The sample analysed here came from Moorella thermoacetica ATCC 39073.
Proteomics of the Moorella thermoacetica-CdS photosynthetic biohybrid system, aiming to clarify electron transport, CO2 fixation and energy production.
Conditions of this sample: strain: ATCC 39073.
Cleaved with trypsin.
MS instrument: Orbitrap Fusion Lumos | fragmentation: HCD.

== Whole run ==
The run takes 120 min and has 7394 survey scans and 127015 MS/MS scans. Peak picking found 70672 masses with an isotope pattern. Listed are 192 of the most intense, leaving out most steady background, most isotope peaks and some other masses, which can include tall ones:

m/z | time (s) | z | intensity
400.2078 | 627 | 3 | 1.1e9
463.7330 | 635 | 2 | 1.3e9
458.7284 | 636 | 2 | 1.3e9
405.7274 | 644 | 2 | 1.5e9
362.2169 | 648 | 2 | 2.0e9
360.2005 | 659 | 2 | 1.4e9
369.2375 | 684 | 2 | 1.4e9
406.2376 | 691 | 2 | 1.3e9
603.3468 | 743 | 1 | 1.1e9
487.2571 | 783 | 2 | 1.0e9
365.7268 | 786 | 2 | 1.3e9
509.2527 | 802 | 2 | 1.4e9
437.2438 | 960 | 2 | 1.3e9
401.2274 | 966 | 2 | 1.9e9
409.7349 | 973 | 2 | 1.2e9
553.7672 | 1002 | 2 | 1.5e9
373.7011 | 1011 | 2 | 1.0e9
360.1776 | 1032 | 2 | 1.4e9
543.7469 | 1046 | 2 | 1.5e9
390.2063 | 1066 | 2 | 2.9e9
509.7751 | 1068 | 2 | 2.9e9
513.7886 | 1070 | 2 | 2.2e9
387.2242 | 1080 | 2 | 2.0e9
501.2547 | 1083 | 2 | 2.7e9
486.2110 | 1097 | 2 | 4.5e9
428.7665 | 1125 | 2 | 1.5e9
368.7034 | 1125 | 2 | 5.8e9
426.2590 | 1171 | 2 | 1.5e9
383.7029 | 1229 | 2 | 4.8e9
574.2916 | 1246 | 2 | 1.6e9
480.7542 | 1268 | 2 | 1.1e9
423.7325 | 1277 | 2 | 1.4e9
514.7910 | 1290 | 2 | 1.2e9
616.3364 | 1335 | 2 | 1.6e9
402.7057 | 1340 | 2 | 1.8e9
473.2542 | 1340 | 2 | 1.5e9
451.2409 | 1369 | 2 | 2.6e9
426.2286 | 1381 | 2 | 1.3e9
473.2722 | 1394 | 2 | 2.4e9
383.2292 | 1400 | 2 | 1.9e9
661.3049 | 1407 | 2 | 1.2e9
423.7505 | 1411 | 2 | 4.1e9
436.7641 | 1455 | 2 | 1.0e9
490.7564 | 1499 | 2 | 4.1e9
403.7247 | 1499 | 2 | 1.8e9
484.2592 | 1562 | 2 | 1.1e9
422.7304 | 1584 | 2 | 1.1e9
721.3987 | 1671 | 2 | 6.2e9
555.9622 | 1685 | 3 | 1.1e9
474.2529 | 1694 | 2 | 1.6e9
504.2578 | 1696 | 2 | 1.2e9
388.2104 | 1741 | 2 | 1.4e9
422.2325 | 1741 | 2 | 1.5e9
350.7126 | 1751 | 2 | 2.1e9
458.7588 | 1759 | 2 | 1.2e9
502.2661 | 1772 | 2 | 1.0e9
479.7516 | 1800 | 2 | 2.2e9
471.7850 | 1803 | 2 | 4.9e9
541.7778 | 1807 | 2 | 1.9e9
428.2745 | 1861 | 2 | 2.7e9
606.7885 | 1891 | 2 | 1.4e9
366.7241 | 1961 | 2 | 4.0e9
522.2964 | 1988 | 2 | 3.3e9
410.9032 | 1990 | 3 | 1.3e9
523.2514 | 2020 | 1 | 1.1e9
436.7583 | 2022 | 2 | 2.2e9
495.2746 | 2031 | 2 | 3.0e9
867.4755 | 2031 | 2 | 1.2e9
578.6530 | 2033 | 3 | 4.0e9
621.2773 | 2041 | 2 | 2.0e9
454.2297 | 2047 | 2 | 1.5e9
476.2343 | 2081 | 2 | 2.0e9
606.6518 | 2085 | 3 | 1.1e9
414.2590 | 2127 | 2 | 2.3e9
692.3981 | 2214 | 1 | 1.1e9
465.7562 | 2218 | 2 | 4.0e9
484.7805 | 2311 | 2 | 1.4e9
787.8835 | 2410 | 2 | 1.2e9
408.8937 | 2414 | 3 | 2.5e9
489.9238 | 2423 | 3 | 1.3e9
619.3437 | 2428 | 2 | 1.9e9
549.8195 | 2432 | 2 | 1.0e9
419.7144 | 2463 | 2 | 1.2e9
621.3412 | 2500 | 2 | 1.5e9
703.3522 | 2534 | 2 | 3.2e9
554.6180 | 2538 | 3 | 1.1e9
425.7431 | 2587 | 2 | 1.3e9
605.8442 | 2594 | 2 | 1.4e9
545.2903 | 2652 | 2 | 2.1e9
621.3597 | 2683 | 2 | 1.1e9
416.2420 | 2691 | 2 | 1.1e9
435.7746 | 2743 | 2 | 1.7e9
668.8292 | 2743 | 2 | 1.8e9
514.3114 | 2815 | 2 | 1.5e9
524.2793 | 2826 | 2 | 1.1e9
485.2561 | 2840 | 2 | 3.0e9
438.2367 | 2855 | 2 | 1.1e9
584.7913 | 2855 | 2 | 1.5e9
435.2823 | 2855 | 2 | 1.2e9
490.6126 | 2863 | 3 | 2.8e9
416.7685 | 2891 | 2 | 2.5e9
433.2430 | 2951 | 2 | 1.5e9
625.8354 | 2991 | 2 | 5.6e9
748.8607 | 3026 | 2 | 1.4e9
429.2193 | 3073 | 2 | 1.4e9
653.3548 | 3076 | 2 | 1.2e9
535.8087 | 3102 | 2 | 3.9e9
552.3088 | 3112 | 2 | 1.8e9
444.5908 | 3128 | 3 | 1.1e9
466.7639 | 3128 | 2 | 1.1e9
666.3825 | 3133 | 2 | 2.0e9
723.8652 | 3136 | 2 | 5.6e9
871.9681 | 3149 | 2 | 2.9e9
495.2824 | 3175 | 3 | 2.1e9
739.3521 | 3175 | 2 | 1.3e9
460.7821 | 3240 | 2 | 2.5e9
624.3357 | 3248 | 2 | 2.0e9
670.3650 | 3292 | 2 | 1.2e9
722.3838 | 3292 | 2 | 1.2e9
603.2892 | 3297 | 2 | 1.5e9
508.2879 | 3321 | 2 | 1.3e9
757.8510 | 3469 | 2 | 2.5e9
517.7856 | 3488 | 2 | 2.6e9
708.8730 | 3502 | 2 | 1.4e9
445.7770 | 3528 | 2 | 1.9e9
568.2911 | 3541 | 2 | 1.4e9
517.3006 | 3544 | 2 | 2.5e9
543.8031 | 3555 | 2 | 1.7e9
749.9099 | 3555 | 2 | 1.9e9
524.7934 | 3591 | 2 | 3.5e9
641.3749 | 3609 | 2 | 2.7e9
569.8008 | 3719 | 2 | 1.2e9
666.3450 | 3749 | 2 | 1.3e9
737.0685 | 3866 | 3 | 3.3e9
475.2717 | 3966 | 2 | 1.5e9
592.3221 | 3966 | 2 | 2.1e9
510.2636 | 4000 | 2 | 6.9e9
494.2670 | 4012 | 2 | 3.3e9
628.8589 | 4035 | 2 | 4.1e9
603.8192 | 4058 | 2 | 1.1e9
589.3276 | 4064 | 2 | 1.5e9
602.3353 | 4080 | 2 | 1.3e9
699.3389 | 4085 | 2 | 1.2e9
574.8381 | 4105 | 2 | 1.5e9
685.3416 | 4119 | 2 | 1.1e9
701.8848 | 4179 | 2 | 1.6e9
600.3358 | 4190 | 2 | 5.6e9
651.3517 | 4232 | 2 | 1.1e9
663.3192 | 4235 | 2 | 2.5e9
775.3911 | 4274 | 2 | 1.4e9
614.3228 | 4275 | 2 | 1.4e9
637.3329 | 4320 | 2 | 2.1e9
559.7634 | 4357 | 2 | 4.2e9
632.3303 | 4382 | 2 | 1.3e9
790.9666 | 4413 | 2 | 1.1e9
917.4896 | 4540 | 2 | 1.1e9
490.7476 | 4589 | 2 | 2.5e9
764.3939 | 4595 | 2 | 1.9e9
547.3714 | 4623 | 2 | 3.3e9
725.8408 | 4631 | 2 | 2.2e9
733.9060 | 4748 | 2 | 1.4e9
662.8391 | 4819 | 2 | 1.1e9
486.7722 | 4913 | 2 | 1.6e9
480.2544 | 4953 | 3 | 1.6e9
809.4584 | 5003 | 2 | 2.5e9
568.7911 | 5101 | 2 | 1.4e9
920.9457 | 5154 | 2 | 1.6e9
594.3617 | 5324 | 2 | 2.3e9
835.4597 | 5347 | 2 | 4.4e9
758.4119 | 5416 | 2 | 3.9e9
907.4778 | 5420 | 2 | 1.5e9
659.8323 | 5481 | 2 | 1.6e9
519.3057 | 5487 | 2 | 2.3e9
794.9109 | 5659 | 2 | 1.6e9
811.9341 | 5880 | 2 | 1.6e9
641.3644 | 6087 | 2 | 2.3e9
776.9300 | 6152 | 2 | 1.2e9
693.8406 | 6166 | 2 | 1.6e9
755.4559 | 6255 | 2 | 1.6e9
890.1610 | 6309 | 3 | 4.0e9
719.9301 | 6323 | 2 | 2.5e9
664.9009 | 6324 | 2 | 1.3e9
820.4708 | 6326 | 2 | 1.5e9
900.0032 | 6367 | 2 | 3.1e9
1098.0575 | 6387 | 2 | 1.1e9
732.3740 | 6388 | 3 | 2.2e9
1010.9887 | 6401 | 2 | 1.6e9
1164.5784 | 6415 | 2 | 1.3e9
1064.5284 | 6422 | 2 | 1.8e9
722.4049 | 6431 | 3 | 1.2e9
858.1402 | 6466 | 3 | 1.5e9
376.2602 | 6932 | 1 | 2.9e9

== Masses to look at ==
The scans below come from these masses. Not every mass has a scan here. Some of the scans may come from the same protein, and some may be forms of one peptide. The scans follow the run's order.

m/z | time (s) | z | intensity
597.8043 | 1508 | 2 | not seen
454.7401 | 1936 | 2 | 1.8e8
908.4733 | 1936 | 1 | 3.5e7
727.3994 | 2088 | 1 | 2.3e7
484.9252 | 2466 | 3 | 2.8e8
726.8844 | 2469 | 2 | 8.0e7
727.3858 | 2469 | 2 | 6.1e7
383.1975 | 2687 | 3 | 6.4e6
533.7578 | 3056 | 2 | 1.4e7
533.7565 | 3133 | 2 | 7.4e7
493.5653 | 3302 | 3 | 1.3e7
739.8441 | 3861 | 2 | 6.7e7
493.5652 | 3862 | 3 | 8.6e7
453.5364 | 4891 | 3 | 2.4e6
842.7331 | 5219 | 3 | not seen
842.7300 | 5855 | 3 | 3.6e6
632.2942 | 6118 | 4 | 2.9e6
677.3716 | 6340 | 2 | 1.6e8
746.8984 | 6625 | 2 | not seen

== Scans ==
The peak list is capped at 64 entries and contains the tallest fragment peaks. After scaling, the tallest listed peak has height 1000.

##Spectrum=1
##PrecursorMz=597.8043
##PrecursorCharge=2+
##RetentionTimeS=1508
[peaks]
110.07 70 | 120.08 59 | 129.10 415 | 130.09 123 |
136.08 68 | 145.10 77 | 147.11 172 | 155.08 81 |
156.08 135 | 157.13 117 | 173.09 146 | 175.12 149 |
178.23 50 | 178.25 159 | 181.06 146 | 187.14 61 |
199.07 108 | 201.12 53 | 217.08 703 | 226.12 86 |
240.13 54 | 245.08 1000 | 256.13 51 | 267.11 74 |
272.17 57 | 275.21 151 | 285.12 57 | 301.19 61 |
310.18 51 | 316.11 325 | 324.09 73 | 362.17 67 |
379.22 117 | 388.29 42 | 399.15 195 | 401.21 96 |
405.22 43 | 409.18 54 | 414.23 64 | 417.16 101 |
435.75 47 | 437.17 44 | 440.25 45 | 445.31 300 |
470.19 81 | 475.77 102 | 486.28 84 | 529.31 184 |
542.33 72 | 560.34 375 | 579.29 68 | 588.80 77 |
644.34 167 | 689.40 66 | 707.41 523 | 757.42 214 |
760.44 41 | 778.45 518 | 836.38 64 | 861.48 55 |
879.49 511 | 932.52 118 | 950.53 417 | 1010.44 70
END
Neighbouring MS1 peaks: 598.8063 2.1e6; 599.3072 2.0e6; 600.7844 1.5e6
Putative IDs:
1) DEATAFDGLKK	near certain, 99%
From: Phosphoribosylaminoimidazole-succinocarboxamide synthase (purC, Q2RGU2)
Fragment annotation:
147.11 → y1
275.21 → y2
388.29 → y3
445.31 → y4
560.34 → y5
707.41 → y6
778.45 → y7
879.49 → y8
440.25 → y8^2+
950.53 → y9
475.77 → y9^2+
245.08 → b2
316.11 → b3
417.16 → b4
129.10 → y1-H2O
130.09 → y1-NH3
542.33 → y5-H2O
689.40 → y6-H2O
760.44 → y7-H2O
861.48 → y8-H2O
932.52 → y9-H2O
399.15 → b4-H2O
470.19 → b5-H2O
217.08 → a2
588.80 → parent-H2O^2+
145.10 → int(AT-CO)
155.08 → int(AT-H2O)
173.09 → int(AT)
414.23 → int(DGLK)
120.08 → immonium F

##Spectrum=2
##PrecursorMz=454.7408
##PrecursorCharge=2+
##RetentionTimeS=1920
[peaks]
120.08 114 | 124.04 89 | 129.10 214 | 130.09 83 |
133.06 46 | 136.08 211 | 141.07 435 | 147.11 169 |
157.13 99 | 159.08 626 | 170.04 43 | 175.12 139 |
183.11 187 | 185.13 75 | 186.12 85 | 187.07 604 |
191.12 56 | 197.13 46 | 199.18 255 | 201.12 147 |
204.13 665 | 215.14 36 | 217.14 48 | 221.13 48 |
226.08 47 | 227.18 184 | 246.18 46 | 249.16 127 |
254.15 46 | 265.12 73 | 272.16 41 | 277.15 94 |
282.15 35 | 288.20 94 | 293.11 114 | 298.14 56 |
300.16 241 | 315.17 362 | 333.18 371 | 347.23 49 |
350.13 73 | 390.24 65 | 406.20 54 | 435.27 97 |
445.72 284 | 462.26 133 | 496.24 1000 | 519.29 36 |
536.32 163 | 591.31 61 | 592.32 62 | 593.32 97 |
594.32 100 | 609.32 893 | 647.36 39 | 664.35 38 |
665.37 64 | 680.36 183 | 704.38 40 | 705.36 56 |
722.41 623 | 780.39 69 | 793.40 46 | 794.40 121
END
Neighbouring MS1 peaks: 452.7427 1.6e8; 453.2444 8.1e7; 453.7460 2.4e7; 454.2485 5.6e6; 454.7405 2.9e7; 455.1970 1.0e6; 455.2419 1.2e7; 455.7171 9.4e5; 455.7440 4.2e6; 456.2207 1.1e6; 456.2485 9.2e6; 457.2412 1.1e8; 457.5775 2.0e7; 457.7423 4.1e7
Putative IDs:
1) GELLYEGK	near certain, 99%
From: Phosphoribosylaminoimidazole-succinocarboxamide synthase (purC, Q2RGU2)
Fragment annotation:
147.11 → y1
204.13 → y2
333.18 → y3
496.24 → y4
609.32 → y5
722.41 → y6
187.07 → b2
300.16 → b3
129.10 → y1-H2O
130.09 → y1-NH3
186.12 → y2-H2O
315.17 → y3-H2O
591.31 → y5-H2O
282.15 → b3-H2O
159.08 → a2
272.16 → a3
199.18 → int(LL-CO)
227.18 → int(LL)
249.16 → int(LY-CO)
265.12 → int(YE-CO)
277.15 → int(LY)
293.11 → int(YE)
350.13 → int(YEG)
390.24 → int(LLY)
406.20 → int(LYE)
136.08 → immonium Y

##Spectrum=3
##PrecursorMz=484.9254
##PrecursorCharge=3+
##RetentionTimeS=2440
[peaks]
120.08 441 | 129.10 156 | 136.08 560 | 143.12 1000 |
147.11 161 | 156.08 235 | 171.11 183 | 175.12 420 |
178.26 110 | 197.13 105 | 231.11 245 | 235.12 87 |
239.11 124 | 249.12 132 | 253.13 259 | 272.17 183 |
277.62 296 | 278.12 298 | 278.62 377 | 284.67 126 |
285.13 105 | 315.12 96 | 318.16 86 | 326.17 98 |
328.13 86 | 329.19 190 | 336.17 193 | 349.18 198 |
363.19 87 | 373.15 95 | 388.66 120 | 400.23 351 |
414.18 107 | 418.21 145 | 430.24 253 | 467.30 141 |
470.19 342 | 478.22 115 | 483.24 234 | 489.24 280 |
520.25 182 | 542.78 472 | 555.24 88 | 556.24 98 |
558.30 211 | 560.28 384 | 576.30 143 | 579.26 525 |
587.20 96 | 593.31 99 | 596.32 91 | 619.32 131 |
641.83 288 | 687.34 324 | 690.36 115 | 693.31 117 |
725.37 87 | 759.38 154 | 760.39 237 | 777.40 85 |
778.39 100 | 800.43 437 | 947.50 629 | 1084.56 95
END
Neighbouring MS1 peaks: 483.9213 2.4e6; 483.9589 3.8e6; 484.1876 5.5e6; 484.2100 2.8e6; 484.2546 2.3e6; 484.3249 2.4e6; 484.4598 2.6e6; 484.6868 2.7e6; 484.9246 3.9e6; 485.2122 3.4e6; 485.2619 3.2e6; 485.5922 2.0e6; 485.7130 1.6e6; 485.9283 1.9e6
Putative IDs:
1) GIPTHFIEQTGPR	near certain, 99%
From: Phosphoribosylaminoimidazole-succinocarboxamide synthase (purC, Q2RGU2)
Fragment annotation:
175.12 → y1
272.17 → y2
329.19 → y3
430.24 → y4
558.30 → y5
687.34 → y6
800.43 → y7
947.50 → y8
1084.56 → y9
542.78 → y9^2+
593.31 → y10^2+
641.83 → y11^2+
171.11 → b2
143.12 → a2
318.16 → int(PTH-H2O)
336.17 → int(PTH)
483.24 → int(PTHF)
596.32 → int(PTHFI)
120.08 → immonium F

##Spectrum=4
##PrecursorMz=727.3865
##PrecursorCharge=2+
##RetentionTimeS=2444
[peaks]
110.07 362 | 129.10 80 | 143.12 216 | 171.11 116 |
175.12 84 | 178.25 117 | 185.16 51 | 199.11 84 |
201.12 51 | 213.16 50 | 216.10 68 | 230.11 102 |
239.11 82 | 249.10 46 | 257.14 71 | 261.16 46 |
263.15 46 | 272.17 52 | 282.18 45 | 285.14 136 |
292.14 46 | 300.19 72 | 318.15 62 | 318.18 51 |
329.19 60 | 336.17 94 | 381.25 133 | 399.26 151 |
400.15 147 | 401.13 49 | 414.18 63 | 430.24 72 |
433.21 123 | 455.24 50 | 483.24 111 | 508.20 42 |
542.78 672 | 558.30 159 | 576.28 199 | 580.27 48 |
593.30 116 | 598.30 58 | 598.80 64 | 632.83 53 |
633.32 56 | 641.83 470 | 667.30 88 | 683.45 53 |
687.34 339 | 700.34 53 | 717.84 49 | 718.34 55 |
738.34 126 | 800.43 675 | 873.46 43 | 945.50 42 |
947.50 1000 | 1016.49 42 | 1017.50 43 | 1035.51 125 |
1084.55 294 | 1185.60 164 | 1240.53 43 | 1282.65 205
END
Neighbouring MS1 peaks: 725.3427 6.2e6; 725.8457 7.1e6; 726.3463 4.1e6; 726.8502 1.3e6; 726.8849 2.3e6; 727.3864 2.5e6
Putative IDs:
1) GIPTHFIEQTGPR selected as M+1	near certain, 99%
From: Phosphoribosylaminoimidazole-succinocarboxamide synthase (purC, Q2RGU2)
Fragment annotation:
175.12 → y1
272.17 → y2
329.19 → y3
430.24 → y4
558.30 → y5
687.34 → y6
800.43 → y7
947.50 → y8
1084.55 → y9
542.78 → y9^2+
1185.60 → y10
593.30 → y10^2+
1282.65 → y11
641.83 → y11^2+
171.11 → b2
632.83 → y11-H2O^2+
633.32 → y11-NH3^2+
143.12 → a2
199.11 → int(PT)
230.11 → int(QT)
239.11 → int(TH)
257.14 → int(HF-CO)
285.14 → int(HF)
318.15 → int(PTH-H2O)
336.17 → int(PTH)
483.24 → int(PTHF)
110.07 → immonium H

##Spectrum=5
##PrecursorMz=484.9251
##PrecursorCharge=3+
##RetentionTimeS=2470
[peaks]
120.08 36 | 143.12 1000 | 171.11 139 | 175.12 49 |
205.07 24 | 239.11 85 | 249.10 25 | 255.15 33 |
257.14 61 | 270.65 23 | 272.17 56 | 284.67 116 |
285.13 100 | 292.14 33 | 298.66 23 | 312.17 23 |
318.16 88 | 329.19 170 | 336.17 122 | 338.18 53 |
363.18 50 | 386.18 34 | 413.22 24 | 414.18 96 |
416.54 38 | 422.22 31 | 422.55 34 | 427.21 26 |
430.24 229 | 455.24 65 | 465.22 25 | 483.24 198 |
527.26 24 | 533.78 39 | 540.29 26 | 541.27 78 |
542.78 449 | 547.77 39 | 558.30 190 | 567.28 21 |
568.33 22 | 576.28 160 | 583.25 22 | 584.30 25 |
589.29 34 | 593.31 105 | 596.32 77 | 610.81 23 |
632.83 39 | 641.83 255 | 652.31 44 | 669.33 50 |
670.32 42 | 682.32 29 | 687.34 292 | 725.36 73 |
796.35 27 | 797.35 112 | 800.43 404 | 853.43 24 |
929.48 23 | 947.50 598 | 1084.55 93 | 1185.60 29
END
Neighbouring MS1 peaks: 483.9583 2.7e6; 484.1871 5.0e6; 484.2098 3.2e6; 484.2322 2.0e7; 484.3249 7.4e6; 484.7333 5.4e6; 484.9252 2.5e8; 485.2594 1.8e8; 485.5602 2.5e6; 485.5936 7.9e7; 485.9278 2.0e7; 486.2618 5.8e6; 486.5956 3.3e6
The same precursor as scan 3 and at about the same time. Recurring here: scan 3's y5, y6, y7, y8, y9, y9^2+, y10^2+ and y11^2+.
Putative IDs:
1) GIPTHFIEQTGPR	near certain, 99%
From: Phosphoribosylaminoimidazole-succinocarboxamide synthase (purC, Q2RGU2)
Fragment annotation:
175.12 → y1
272.17 → y2
329.19 → y3
430.24 → y4
558.30 → y5
687.34 → y6
800.43 → y7
947.50 → y8
1084.55 → y9
542.78 → y9^2+
1185.60 → y10
593.31 → y10^2+
641.83 → y11^2+
171.11 → b2
255.15 → y2-NH3
312.17 → y3-NH3
413.22 → y4-NH3
540.29 → y5-H2O
541.27 → y5-NH3
270.65 → y5-H2O^2+
669.33 → y6-H2O
670.32 → y6-NH3
929.48 → y8-H2O
533.78 → y9-H2O^2+
584.30 → y10-H2O^2+
632.83 → y11-H2O^2+
143.12 → a2
239.11 → int(TH)
257.14 → int(HF-CO)
285.13 → int(HF)
318.16 → int(PTH-H2O)
336.17 → int(PTH)
483.24 → int(PTHF)
527.26 → int(HFIE)
596.32 → int(PTHFI)
725.36 → int(PTHFIE)
120.08 → immonium F

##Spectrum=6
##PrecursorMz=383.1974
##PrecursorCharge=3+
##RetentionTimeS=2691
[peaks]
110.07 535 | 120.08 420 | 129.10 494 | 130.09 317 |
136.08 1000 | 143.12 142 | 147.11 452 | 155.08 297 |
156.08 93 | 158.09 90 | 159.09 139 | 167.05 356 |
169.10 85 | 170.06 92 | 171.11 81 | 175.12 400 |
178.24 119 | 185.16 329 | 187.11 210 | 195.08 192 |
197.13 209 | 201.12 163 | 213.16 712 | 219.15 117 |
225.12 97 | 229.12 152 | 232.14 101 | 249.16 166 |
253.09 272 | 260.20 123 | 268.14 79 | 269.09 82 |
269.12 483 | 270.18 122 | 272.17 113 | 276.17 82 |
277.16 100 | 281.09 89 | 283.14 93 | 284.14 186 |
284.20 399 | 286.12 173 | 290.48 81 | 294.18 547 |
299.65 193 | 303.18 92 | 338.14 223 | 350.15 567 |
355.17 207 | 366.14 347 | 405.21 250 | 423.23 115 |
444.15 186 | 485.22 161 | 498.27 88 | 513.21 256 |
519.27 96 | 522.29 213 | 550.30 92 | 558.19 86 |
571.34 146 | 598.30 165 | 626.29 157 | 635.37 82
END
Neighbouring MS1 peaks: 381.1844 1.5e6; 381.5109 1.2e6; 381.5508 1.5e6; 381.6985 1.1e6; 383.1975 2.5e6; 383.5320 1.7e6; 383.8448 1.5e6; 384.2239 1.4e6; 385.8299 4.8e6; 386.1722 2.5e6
Putative IDs:
1) PDHYLVEFK	near certain, 99%
From: Phosphoribosylaminoimidazole-succinocarboxamide synthase (purC, Q2RGU2)
Fragment annotation:
147.11 → y1
294.18 → y2
423.23 → y3
522.29 → y4
635.37 → y5
350.15 → b3
513.21 → b4
626.29 → b5
129.10 → y1-H2O
130.09 → y1-NH3
276.17 → y2-H2O
277.16 → y2-NH3
405.21 → y3-H2O
195.08 → b2-H2O
485.22 → a4
598.30 → a5
110.07 → immonium H
120.08 → immonium F
136.08 → immonium Y

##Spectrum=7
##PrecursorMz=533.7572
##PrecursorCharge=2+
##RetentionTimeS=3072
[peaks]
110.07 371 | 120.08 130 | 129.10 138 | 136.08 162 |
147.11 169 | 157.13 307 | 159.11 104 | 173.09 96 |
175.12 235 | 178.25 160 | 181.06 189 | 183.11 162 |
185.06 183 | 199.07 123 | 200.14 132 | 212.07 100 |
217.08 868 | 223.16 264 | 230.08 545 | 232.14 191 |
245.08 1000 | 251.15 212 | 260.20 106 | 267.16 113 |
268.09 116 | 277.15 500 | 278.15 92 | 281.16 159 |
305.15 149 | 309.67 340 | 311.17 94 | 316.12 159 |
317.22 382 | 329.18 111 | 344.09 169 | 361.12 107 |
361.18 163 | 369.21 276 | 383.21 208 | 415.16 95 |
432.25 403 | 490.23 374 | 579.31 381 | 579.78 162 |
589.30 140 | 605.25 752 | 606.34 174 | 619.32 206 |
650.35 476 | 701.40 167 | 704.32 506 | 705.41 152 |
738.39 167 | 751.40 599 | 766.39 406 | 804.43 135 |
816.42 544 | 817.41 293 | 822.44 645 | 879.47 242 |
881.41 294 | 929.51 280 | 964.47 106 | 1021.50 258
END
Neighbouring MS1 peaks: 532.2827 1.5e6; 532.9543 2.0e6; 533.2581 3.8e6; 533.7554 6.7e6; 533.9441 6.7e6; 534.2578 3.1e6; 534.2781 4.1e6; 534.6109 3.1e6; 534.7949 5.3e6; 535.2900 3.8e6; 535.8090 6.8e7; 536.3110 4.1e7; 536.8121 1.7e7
Compared with scan 1, this peptide measures about 128.09 Da lighter. The peaks in common include scan 1's b2, b3 and y1. Moved by the same mass: that scan's y3 to 260.20 (y2 here), y4 to 317.22 (y3 here), y5 to 432.25 (y4 here), y6 to 579.31 (y5 here), y7 to 650.35 (y6 here).
Putative IDs:
1) DEATAFDGLK	near certain, 99%
From: Phosphoribosylaminoimidazole-succinocarboxamide synthase (purC, Q2RGU2)
Fragment annotation:
147.11 → y1
260.20 → y2
317.22 → y3
432.25 → y4
579.31 → y5
650.35 → y6
751.40 → y7
822.44 → y8
245.08 → b2
316.12 → b3
129.10 → y1-H2O
804.43 → y8-H2O
217.08 → a2
120.08 → immonium F
Apparently also in the isolation window: QVLTHGFLVDEEGR, 3+, precursor 533.94. Ions: y1 175.12, y2 232.14, y3 361.18, y4 490.23, y5 605.25, y6 704.32, y7 817.41, y8 964.47, y9 1021.50

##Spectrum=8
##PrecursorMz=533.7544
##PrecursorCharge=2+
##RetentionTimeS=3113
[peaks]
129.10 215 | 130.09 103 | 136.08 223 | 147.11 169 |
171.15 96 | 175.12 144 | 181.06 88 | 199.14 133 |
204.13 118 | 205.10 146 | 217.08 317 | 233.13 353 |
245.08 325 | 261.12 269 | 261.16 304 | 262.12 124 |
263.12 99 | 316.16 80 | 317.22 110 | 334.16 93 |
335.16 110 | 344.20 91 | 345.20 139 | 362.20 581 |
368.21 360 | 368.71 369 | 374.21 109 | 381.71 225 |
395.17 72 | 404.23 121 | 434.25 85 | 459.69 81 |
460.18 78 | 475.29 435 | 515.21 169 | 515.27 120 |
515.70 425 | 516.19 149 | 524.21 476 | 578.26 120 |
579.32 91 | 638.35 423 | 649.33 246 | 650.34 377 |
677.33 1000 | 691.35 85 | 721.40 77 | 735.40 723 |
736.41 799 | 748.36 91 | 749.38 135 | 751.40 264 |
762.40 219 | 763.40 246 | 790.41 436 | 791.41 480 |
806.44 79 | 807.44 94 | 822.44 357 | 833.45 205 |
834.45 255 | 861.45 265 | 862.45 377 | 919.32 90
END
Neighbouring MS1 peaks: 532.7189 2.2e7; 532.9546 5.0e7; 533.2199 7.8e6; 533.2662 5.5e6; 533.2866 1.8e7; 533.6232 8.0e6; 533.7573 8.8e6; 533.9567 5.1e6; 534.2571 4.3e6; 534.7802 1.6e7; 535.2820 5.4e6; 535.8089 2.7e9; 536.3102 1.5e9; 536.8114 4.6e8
The same precursor as scan 7. The peaks in common include scan 7's b2, y1, y3, y5, y7 and y8.
Putative IDs:
1) DEATAFDGLK	very likely, 90%
From: Phosphoribosylaminoimidazole-succinocarboxamide synthase (purC, Q2RGU2)
Fragment annotation:
147.11 → y1
317.22 → y3
579.32 → y5
751.40 → y7
822.44 → y8
245.08 → b2
129.10 → y1-H2O
130.09 → y1-NH3
217.08 → a2
Apparently also in the isolation window: VYREEIAPYLTGGK, 3+, precursor 532.62. Ions: y2 204.13, y3 261.16, y4 362.20, y5 475.29, y6 638.35, b5 677.33, y7 735.40, b6 790.41, y8 806.44, b7 861.45

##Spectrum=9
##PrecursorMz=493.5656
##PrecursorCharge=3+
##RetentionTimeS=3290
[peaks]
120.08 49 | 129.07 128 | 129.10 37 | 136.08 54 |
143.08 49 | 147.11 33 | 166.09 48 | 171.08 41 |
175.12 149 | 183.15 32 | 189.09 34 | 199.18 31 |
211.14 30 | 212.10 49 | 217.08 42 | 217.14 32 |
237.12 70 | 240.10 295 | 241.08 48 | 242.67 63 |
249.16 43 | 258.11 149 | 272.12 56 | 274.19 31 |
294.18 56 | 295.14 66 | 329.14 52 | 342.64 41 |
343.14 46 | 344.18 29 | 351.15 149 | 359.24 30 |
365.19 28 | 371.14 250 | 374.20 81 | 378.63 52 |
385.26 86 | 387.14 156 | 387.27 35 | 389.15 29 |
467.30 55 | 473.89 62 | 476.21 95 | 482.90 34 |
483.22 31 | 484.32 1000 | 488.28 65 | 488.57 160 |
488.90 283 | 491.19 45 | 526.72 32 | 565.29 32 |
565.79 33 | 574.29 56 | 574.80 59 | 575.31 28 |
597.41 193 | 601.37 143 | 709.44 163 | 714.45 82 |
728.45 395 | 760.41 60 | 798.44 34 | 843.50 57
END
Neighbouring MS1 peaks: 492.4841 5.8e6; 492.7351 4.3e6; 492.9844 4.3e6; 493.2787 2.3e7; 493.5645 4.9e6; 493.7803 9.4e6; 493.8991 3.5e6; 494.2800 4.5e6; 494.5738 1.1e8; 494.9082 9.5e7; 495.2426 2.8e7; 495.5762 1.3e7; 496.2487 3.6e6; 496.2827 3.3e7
Putative IDs:
1) TDDPDHYLVEFK	very likely, 90%
From: Phosphoribosylaminoimidazole-succinocarboxamide synthase (purC, Q2RGU2)
Fragment annotation:
147.11 → y1
294.18 → y2
798.44 → y6
574.29 → y9^2+
217.08 → b2
129.10 → y1-H2O
565.29 → y9-H2O^2+
189.09 → a2
120.08 → immonium F
136.08 → immonium Y
565.79 → y9-H2O^2+ isotope
574.80 → y9^2+ isotope
Apparently also in the isolation window: EQMLPLVR, 2+, precursor 493.28. Ions: y1 175.12, b2 258.11, y2 274.19, y3 387.27, b3 389.15, y4 484.32, y5 597.41, y6 728.45

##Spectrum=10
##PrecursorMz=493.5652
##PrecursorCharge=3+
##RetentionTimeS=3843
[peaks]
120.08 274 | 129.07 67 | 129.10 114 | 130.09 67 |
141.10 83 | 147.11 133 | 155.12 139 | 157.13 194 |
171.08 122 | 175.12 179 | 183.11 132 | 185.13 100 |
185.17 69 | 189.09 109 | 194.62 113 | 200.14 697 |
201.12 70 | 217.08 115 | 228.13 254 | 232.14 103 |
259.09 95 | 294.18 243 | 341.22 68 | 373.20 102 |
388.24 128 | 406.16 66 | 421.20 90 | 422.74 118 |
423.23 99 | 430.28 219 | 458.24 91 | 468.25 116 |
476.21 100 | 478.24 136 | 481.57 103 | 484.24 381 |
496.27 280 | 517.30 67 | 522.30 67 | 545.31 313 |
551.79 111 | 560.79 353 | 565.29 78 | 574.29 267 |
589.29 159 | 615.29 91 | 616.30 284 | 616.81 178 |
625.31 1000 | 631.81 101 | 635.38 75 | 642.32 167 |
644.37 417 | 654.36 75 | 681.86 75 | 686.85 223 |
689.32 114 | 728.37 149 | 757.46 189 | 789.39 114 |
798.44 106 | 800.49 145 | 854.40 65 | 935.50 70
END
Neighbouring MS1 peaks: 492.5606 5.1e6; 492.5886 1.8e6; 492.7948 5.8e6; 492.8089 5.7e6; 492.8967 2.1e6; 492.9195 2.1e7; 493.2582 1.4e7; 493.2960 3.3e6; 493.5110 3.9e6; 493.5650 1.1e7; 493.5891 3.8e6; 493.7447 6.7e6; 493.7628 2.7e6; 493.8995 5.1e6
The same precursor as scan 9, but 9 min later. Recurring here: that scan's b2, y1, y2, y6 and y9^2+.
Putative IDs:
1) TDDPDHYLVEFK	near certain, 99%
From: Phosphoribosylaminoimidazole-succinocarboxamide synthase (purC, Q2RGU2)
Fragment annotation:
147.11 → y1
294.18 → y2
423.23 → y3
522.30 → y4
635.38 → y5
798.44 → y6
935.50 → y7
468.25 → y7^2+
574.29 → y9^2+
631.81 → y10^2+
689.32 → y11^2+
217.08 → b2
129.10 → y1-H2O
130.09 → y1-NH3
565.29 → y9-H2O^2+
189.09 → a2
120.08 → immonium F

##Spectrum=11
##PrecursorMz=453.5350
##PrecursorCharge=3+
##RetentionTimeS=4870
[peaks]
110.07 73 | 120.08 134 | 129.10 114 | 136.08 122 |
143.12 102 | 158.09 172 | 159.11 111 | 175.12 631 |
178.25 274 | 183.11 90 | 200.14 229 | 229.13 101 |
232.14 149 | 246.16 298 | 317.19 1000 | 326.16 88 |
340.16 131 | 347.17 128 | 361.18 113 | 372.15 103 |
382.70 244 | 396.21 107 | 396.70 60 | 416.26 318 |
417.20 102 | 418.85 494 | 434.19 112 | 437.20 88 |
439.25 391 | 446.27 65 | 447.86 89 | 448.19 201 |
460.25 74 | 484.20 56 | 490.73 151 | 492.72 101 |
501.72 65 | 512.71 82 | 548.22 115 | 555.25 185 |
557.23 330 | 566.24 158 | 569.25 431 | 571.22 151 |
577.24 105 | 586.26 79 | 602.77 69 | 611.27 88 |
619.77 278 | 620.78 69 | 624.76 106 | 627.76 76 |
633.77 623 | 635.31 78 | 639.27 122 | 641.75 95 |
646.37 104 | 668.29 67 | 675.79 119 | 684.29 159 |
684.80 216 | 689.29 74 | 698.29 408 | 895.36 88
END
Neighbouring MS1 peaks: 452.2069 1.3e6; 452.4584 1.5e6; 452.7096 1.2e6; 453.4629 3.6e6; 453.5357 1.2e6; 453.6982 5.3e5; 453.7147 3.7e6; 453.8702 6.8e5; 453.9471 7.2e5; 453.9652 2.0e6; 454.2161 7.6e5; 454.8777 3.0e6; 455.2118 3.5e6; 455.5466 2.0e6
Putative IDs: no confident match

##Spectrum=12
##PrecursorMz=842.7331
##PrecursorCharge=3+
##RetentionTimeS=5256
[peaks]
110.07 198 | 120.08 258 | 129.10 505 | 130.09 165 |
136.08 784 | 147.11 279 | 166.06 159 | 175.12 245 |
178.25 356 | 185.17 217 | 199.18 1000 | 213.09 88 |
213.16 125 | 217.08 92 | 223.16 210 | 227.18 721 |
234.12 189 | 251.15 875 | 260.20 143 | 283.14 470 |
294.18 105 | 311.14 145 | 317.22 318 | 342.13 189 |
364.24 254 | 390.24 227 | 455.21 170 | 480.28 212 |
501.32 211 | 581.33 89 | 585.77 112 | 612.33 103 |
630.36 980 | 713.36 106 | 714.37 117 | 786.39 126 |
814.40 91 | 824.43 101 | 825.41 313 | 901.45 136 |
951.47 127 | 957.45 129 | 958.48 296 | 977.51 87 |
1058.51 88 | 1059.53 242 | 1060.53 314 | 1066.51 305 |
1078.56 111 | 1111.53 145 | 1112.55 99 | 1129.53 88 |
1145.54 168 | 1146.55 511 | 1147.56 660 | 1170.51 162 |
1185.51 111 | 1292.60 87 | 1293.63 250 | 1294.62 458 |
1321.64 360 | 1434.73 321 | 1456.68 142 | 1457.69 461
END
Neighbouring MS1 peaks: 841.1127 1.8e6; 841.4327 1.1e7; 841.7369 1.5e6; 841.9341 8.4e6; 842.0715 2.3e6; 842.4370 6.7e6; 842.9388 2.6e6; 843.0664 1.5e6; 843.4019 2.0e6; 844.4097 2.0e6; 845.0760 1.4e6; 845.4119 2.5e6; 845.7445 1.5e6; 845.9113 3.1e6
Against scan 7, this peptide measures about 1459.68 Da heavier. Shared peaks include that scan's y1, y2 and y3.
Putative IDs:
1) TDDPDHYLVEFKDEATAFDGLK	very likely, 90%
From: Phosphoribosylaminoimidazole-succinocarboxamide synthase (purC, Q2RGU2)
Fragment annotation:
147.11 → y1
260.20 → y2
317.22 → y3
951.47 → y9
1066.51 → y10
217.08 → b2
1185.51 → b10
129.10 → y1-H2O
130.09 → y1-NH3
1146.55 → y20-H2O^2+
110.07 → immonium H
120.08 → immonium F
136.08 → immonium Y

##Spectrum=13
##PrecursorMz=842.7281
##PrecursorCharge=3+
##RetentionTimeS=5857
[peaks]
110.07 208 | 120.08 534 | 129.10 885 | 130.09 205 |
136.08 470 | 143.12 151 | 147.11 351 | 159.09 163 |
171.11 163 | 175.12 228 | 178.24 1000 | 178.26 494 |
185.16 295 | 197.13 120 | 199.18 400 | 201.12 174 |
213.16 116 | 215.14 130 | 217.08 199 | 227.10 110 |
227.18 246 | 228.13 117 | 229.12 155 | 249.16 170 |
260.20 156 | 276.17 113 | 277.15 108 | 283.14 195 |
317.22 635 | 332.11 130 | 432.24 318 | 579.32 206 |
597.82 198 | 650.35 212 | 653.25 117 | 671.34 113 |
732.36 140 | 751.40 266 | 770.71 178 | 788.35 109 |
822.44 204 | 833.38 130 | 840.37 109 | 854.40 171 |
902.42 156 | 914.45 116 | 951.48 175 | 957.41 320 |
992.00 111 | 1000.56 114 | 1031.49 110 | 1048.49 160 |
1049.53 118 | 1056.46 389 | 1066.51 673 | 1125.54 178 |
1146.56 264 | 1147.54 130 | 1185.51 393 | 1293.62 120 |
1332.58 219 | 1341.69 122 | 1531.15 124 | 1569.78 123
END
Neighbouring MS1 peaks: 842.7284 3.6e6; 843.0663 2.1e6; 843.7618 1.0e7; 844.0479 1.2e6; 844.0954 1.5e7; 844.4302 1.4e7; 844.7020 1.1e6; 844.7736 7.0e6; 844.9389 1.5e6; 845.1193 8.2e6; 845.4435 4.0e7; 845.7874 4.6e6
The same precursor as scan 12, but 10 min later. The peaks in common include that scan's b2, b10, y1, y2, y3, y9 and y10.
Putative IDs:
1) TDDPDHYLVEFKDEATAFDGLK	near certain, 99%
From: Phosphoribosylaminoimidazole-succinocarboxamide synthase (purC, Q2RGU2)
Fragment annotation:
147.11 → y1
260.20 → y2
317.22 → y3
432.24 → y4
579.32 → y5
650.35 → y6
751.40 → y7
822.44 → y8
951.48 → y9
1066.51 → y10
671.34 → y12^2+
1569.78 → y14
992.00 → y17^2+
732.36 → y19^3+
770.71 → y20^3+
217.08 → b2
332.11 → b3
1056.46 → b9
1185.51 → b10
1332.58 → b11
788.35 → b13^2+
129.10 → y1-H2O
130.09 → y1-NH3
1048.49 → y10-H2O
1146.56 → y20-H2O^2+
143.12 → int(GL-CO)
171.11 → int(GL)
185.16 → int(LV-CO)
201.12 → int(VE-CO)
213.16 → int(LV)
229.12 → int(VE)
249.16 → int(YL-CO)
276.17 → int(FK)
277.15 → int(YL)
110.07 → immonium H
120.08 → immonium F
136.08 → immonium Y

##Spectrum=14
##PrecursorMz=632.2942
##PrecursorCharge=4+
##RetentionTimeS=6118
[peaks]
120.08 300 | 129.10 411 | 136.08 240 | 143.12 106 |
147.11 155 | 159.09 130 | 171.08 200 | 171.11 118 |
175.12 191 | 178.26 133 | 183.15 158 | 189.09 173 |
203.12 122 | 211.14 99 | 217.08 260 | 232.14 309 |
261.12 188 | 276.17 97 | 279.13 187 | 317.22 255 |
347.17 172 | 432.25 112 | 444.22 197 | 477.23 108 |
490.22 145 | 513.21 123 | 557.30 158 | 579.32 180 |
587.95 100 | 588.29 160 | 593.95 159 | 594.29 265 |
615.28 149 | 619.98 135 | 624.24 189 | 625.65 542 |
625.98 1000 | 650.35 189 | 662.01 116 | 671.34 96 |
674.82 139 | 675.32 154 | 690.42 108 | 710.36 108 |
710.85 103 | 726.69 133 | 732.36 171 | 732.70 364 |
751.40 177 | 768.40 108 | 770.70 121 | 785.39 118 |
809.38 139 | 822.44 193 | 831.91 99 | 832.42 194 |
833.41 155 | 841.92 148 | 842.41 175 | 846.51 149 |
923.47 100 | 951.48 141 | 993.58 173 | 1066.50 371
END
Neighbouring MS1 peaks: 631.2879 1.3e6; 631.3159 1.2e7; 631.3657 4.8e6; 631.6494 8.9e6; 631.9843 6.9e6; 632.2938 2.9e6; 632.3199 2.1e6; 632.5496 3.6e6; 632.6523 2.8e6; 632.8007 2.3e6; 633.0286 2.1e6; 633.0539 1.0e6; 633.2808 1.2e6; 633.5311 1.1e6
The same neutral mass as scan 13, in a different charge state, but 4 min later. The peaks in common include that scan's y6, y7, y8, y9, y10, y12^2+, y19^3+ and y20^3+.
Putative IDs:
1) TDDPDHYLVEFKDEATAFDGLK	very likely, 90%
From: Phosphoribosylaminoimidazole-succinocarboxamide synthase (purC, Q2RGU2)
Fragment annotation:
147.11 → y1
317.22 → y3
432.25 → y4
579.32 → y5
650.35 → y6
751.40 → y7
822.44 → y8
951.48 → y9
1066.50 → y10
671.34 → y12^2+
785.39 → y14^2+
923.47 → y16^2+
732.36 → y19^3+
770.70 → y20^3+
217.08 → b2
129.10 → y1-H2O
189.09 → a2
513.21 → int(PDHY)
120.08 → immonium F
136.08 → immonium Y
732.70 → y19^3+ isotope

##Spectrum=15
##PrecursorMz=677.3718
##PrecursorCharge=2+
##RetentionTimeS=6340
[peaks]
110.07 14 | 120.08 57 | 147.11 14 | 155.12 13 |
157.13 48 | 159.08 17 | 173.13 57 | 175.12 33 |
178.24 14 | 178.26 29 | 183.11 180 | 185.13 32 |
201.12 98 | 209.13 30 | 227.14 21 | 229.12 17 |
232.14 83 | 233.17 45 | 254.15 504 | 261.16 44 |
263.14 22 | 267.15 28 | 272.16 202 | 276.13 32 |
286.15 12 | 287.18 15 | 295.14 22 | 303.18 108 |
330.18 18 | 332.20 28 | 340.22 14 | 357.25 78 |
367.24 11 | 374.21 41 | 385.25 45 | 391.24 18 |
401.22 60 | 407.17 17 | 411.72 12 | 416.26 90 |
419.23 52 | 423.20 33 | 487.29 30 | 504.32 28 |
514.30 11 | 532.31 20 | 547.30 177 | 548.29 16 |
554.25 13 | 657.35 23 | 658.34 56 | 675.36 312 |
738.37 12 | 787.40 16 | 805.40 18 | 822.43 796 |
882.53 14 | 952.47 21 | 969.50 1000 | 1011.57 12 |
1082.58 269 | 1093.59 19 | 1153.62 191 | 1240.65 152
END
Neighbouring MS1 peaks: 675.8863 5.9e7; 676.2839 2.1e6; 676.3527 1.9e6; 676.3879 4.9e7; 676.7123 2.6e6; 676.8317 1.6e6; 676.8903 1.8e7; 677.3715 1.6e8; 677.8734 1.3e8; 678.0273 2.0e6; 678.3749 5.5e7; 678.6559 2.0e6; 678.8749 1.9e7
Putative IDs:
1) LSALFFQMLAGR	near certain, 99%
From: Phosphoribosylaminoimidazole-succinocarboxamide synthase (purC, Q2RGU2)
Fragment annotation:
175.12 → y1
232.14 → y2
303.18 → y3
416.26 → y4
547.30 → y5
675.36 → y6
822.43 → y7
411.72 → y7^2+
969.50 → y8
1082.58 → y9
1153.62 → y10
1240.65 → y11
201.12 → b2
272.16 → b3
385.25 → b4
532.31 → b5
286.15 → y3-NH3
658.34 → y6-NH3
805.40 → y7-NH3
952.47 → y8-NH3
183.11 → b2-H2O
254.15 → b3-H2O
367.24 → b4-H2O
514.30 → b5-H2O
173.13 → a2
357.25 → a4
504.32 → a5
157.13 → int(AL-CO)
159.08 → int(SA)
185.13 → int(AL)
233.17 → int(LF-CO)
261.16 → int(LF)
267.15 → int(FF-CO)
276.13 → int(FQ)
295.14 → int(FF)
332.20 → int(ALF)
419.23 → int(SALF)
423.20 → int(FFQ)
120.08 → immonium F

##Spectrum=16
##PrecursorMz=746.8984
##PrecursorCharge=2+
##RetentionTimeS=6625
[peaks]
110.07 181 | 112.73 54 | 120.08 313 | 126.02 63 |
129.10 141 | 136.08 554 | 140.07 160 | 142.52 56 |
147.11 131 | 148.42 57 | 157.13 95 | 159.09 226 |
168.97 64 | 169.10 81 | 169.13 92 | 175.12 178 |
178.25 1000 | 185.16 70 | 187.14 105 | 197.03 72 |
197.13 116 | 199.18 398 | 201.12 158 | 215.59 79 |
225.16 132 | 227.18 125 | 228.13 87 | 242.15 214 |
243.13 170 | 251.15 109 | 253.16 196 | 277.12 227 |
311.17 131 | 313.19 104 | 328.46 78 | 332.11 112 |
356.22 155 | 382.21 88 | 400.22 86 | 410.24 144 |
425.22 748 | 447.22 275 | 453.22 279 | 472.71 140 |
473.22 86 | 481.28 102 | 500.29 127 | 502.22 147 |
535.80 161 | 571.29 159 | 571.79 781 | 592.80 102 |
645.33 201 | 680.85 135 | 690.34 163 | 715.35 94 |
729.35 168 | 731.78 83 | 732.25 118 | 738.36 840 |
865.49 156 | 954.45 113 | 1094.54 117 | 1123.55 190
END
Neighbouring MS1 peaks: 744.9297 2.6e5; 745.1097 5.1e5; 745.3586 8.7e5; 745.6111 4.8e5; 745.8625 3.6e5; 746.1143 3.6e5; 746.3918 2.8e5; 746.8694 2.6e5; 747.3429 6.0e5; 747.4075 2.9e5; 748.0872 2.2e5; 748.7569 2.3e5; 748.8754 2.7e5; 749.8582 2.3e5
Putative IDs: unknown

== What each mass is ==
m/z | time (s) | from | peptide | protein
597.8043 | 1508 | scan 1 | DEATAFDGLKK | purC
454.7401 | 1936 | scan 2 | GELLYEGK | purC
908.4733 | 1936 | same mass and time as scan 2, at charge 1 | GELLYEGK | purC
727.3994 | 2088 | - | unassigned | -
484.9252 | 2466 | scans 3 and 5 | GIPTHFIEQTGPR | purC
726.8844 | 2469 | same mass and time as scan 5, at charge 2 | GIPTHFIEQTGPR | purC
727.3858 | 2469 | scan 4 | GIPTHFIEQTGPR selected as M+1 | purC
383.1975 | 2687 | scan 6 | PDHYLVEFK | purC
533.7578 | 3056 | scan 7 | DEATAFDGLK | purC
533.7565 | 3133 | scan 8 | DEATAFDGLK | purC
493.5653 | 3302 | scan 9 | TDDPDHYLVEFK | purC
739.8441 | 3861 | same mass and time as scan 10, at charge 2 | TDDPDHYLVEFK | purC
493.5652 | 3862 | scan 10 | TDDPDHYLVEFK | purC
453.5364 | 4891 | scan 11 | unassigned | -
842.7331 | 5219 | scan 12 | TDDPDHYLVEFKDEATAFDGLK | purC
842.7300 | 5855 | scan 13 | TDDPDHYLVEFKDEATAFDGLK | purC
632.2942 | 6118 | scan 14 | TDDPDHYLVEFKDEATAFDGLK | purC
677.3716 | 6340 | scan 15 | LSALFFQMLAGR | purC
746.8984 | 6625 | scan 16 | unassigned | -

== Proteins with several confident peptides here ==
- Scans 1, 2, 3, 4, 5, 6, 7, 8, 9, 10, 12, 13, 14 and 15: 8 peptides of Phosphoribosylaminoimidazole-succinocarboxamide synthase (purC, Q2RGU2). These scans cover residues 5-12, 19-41 and 54-78 of its 244 residues.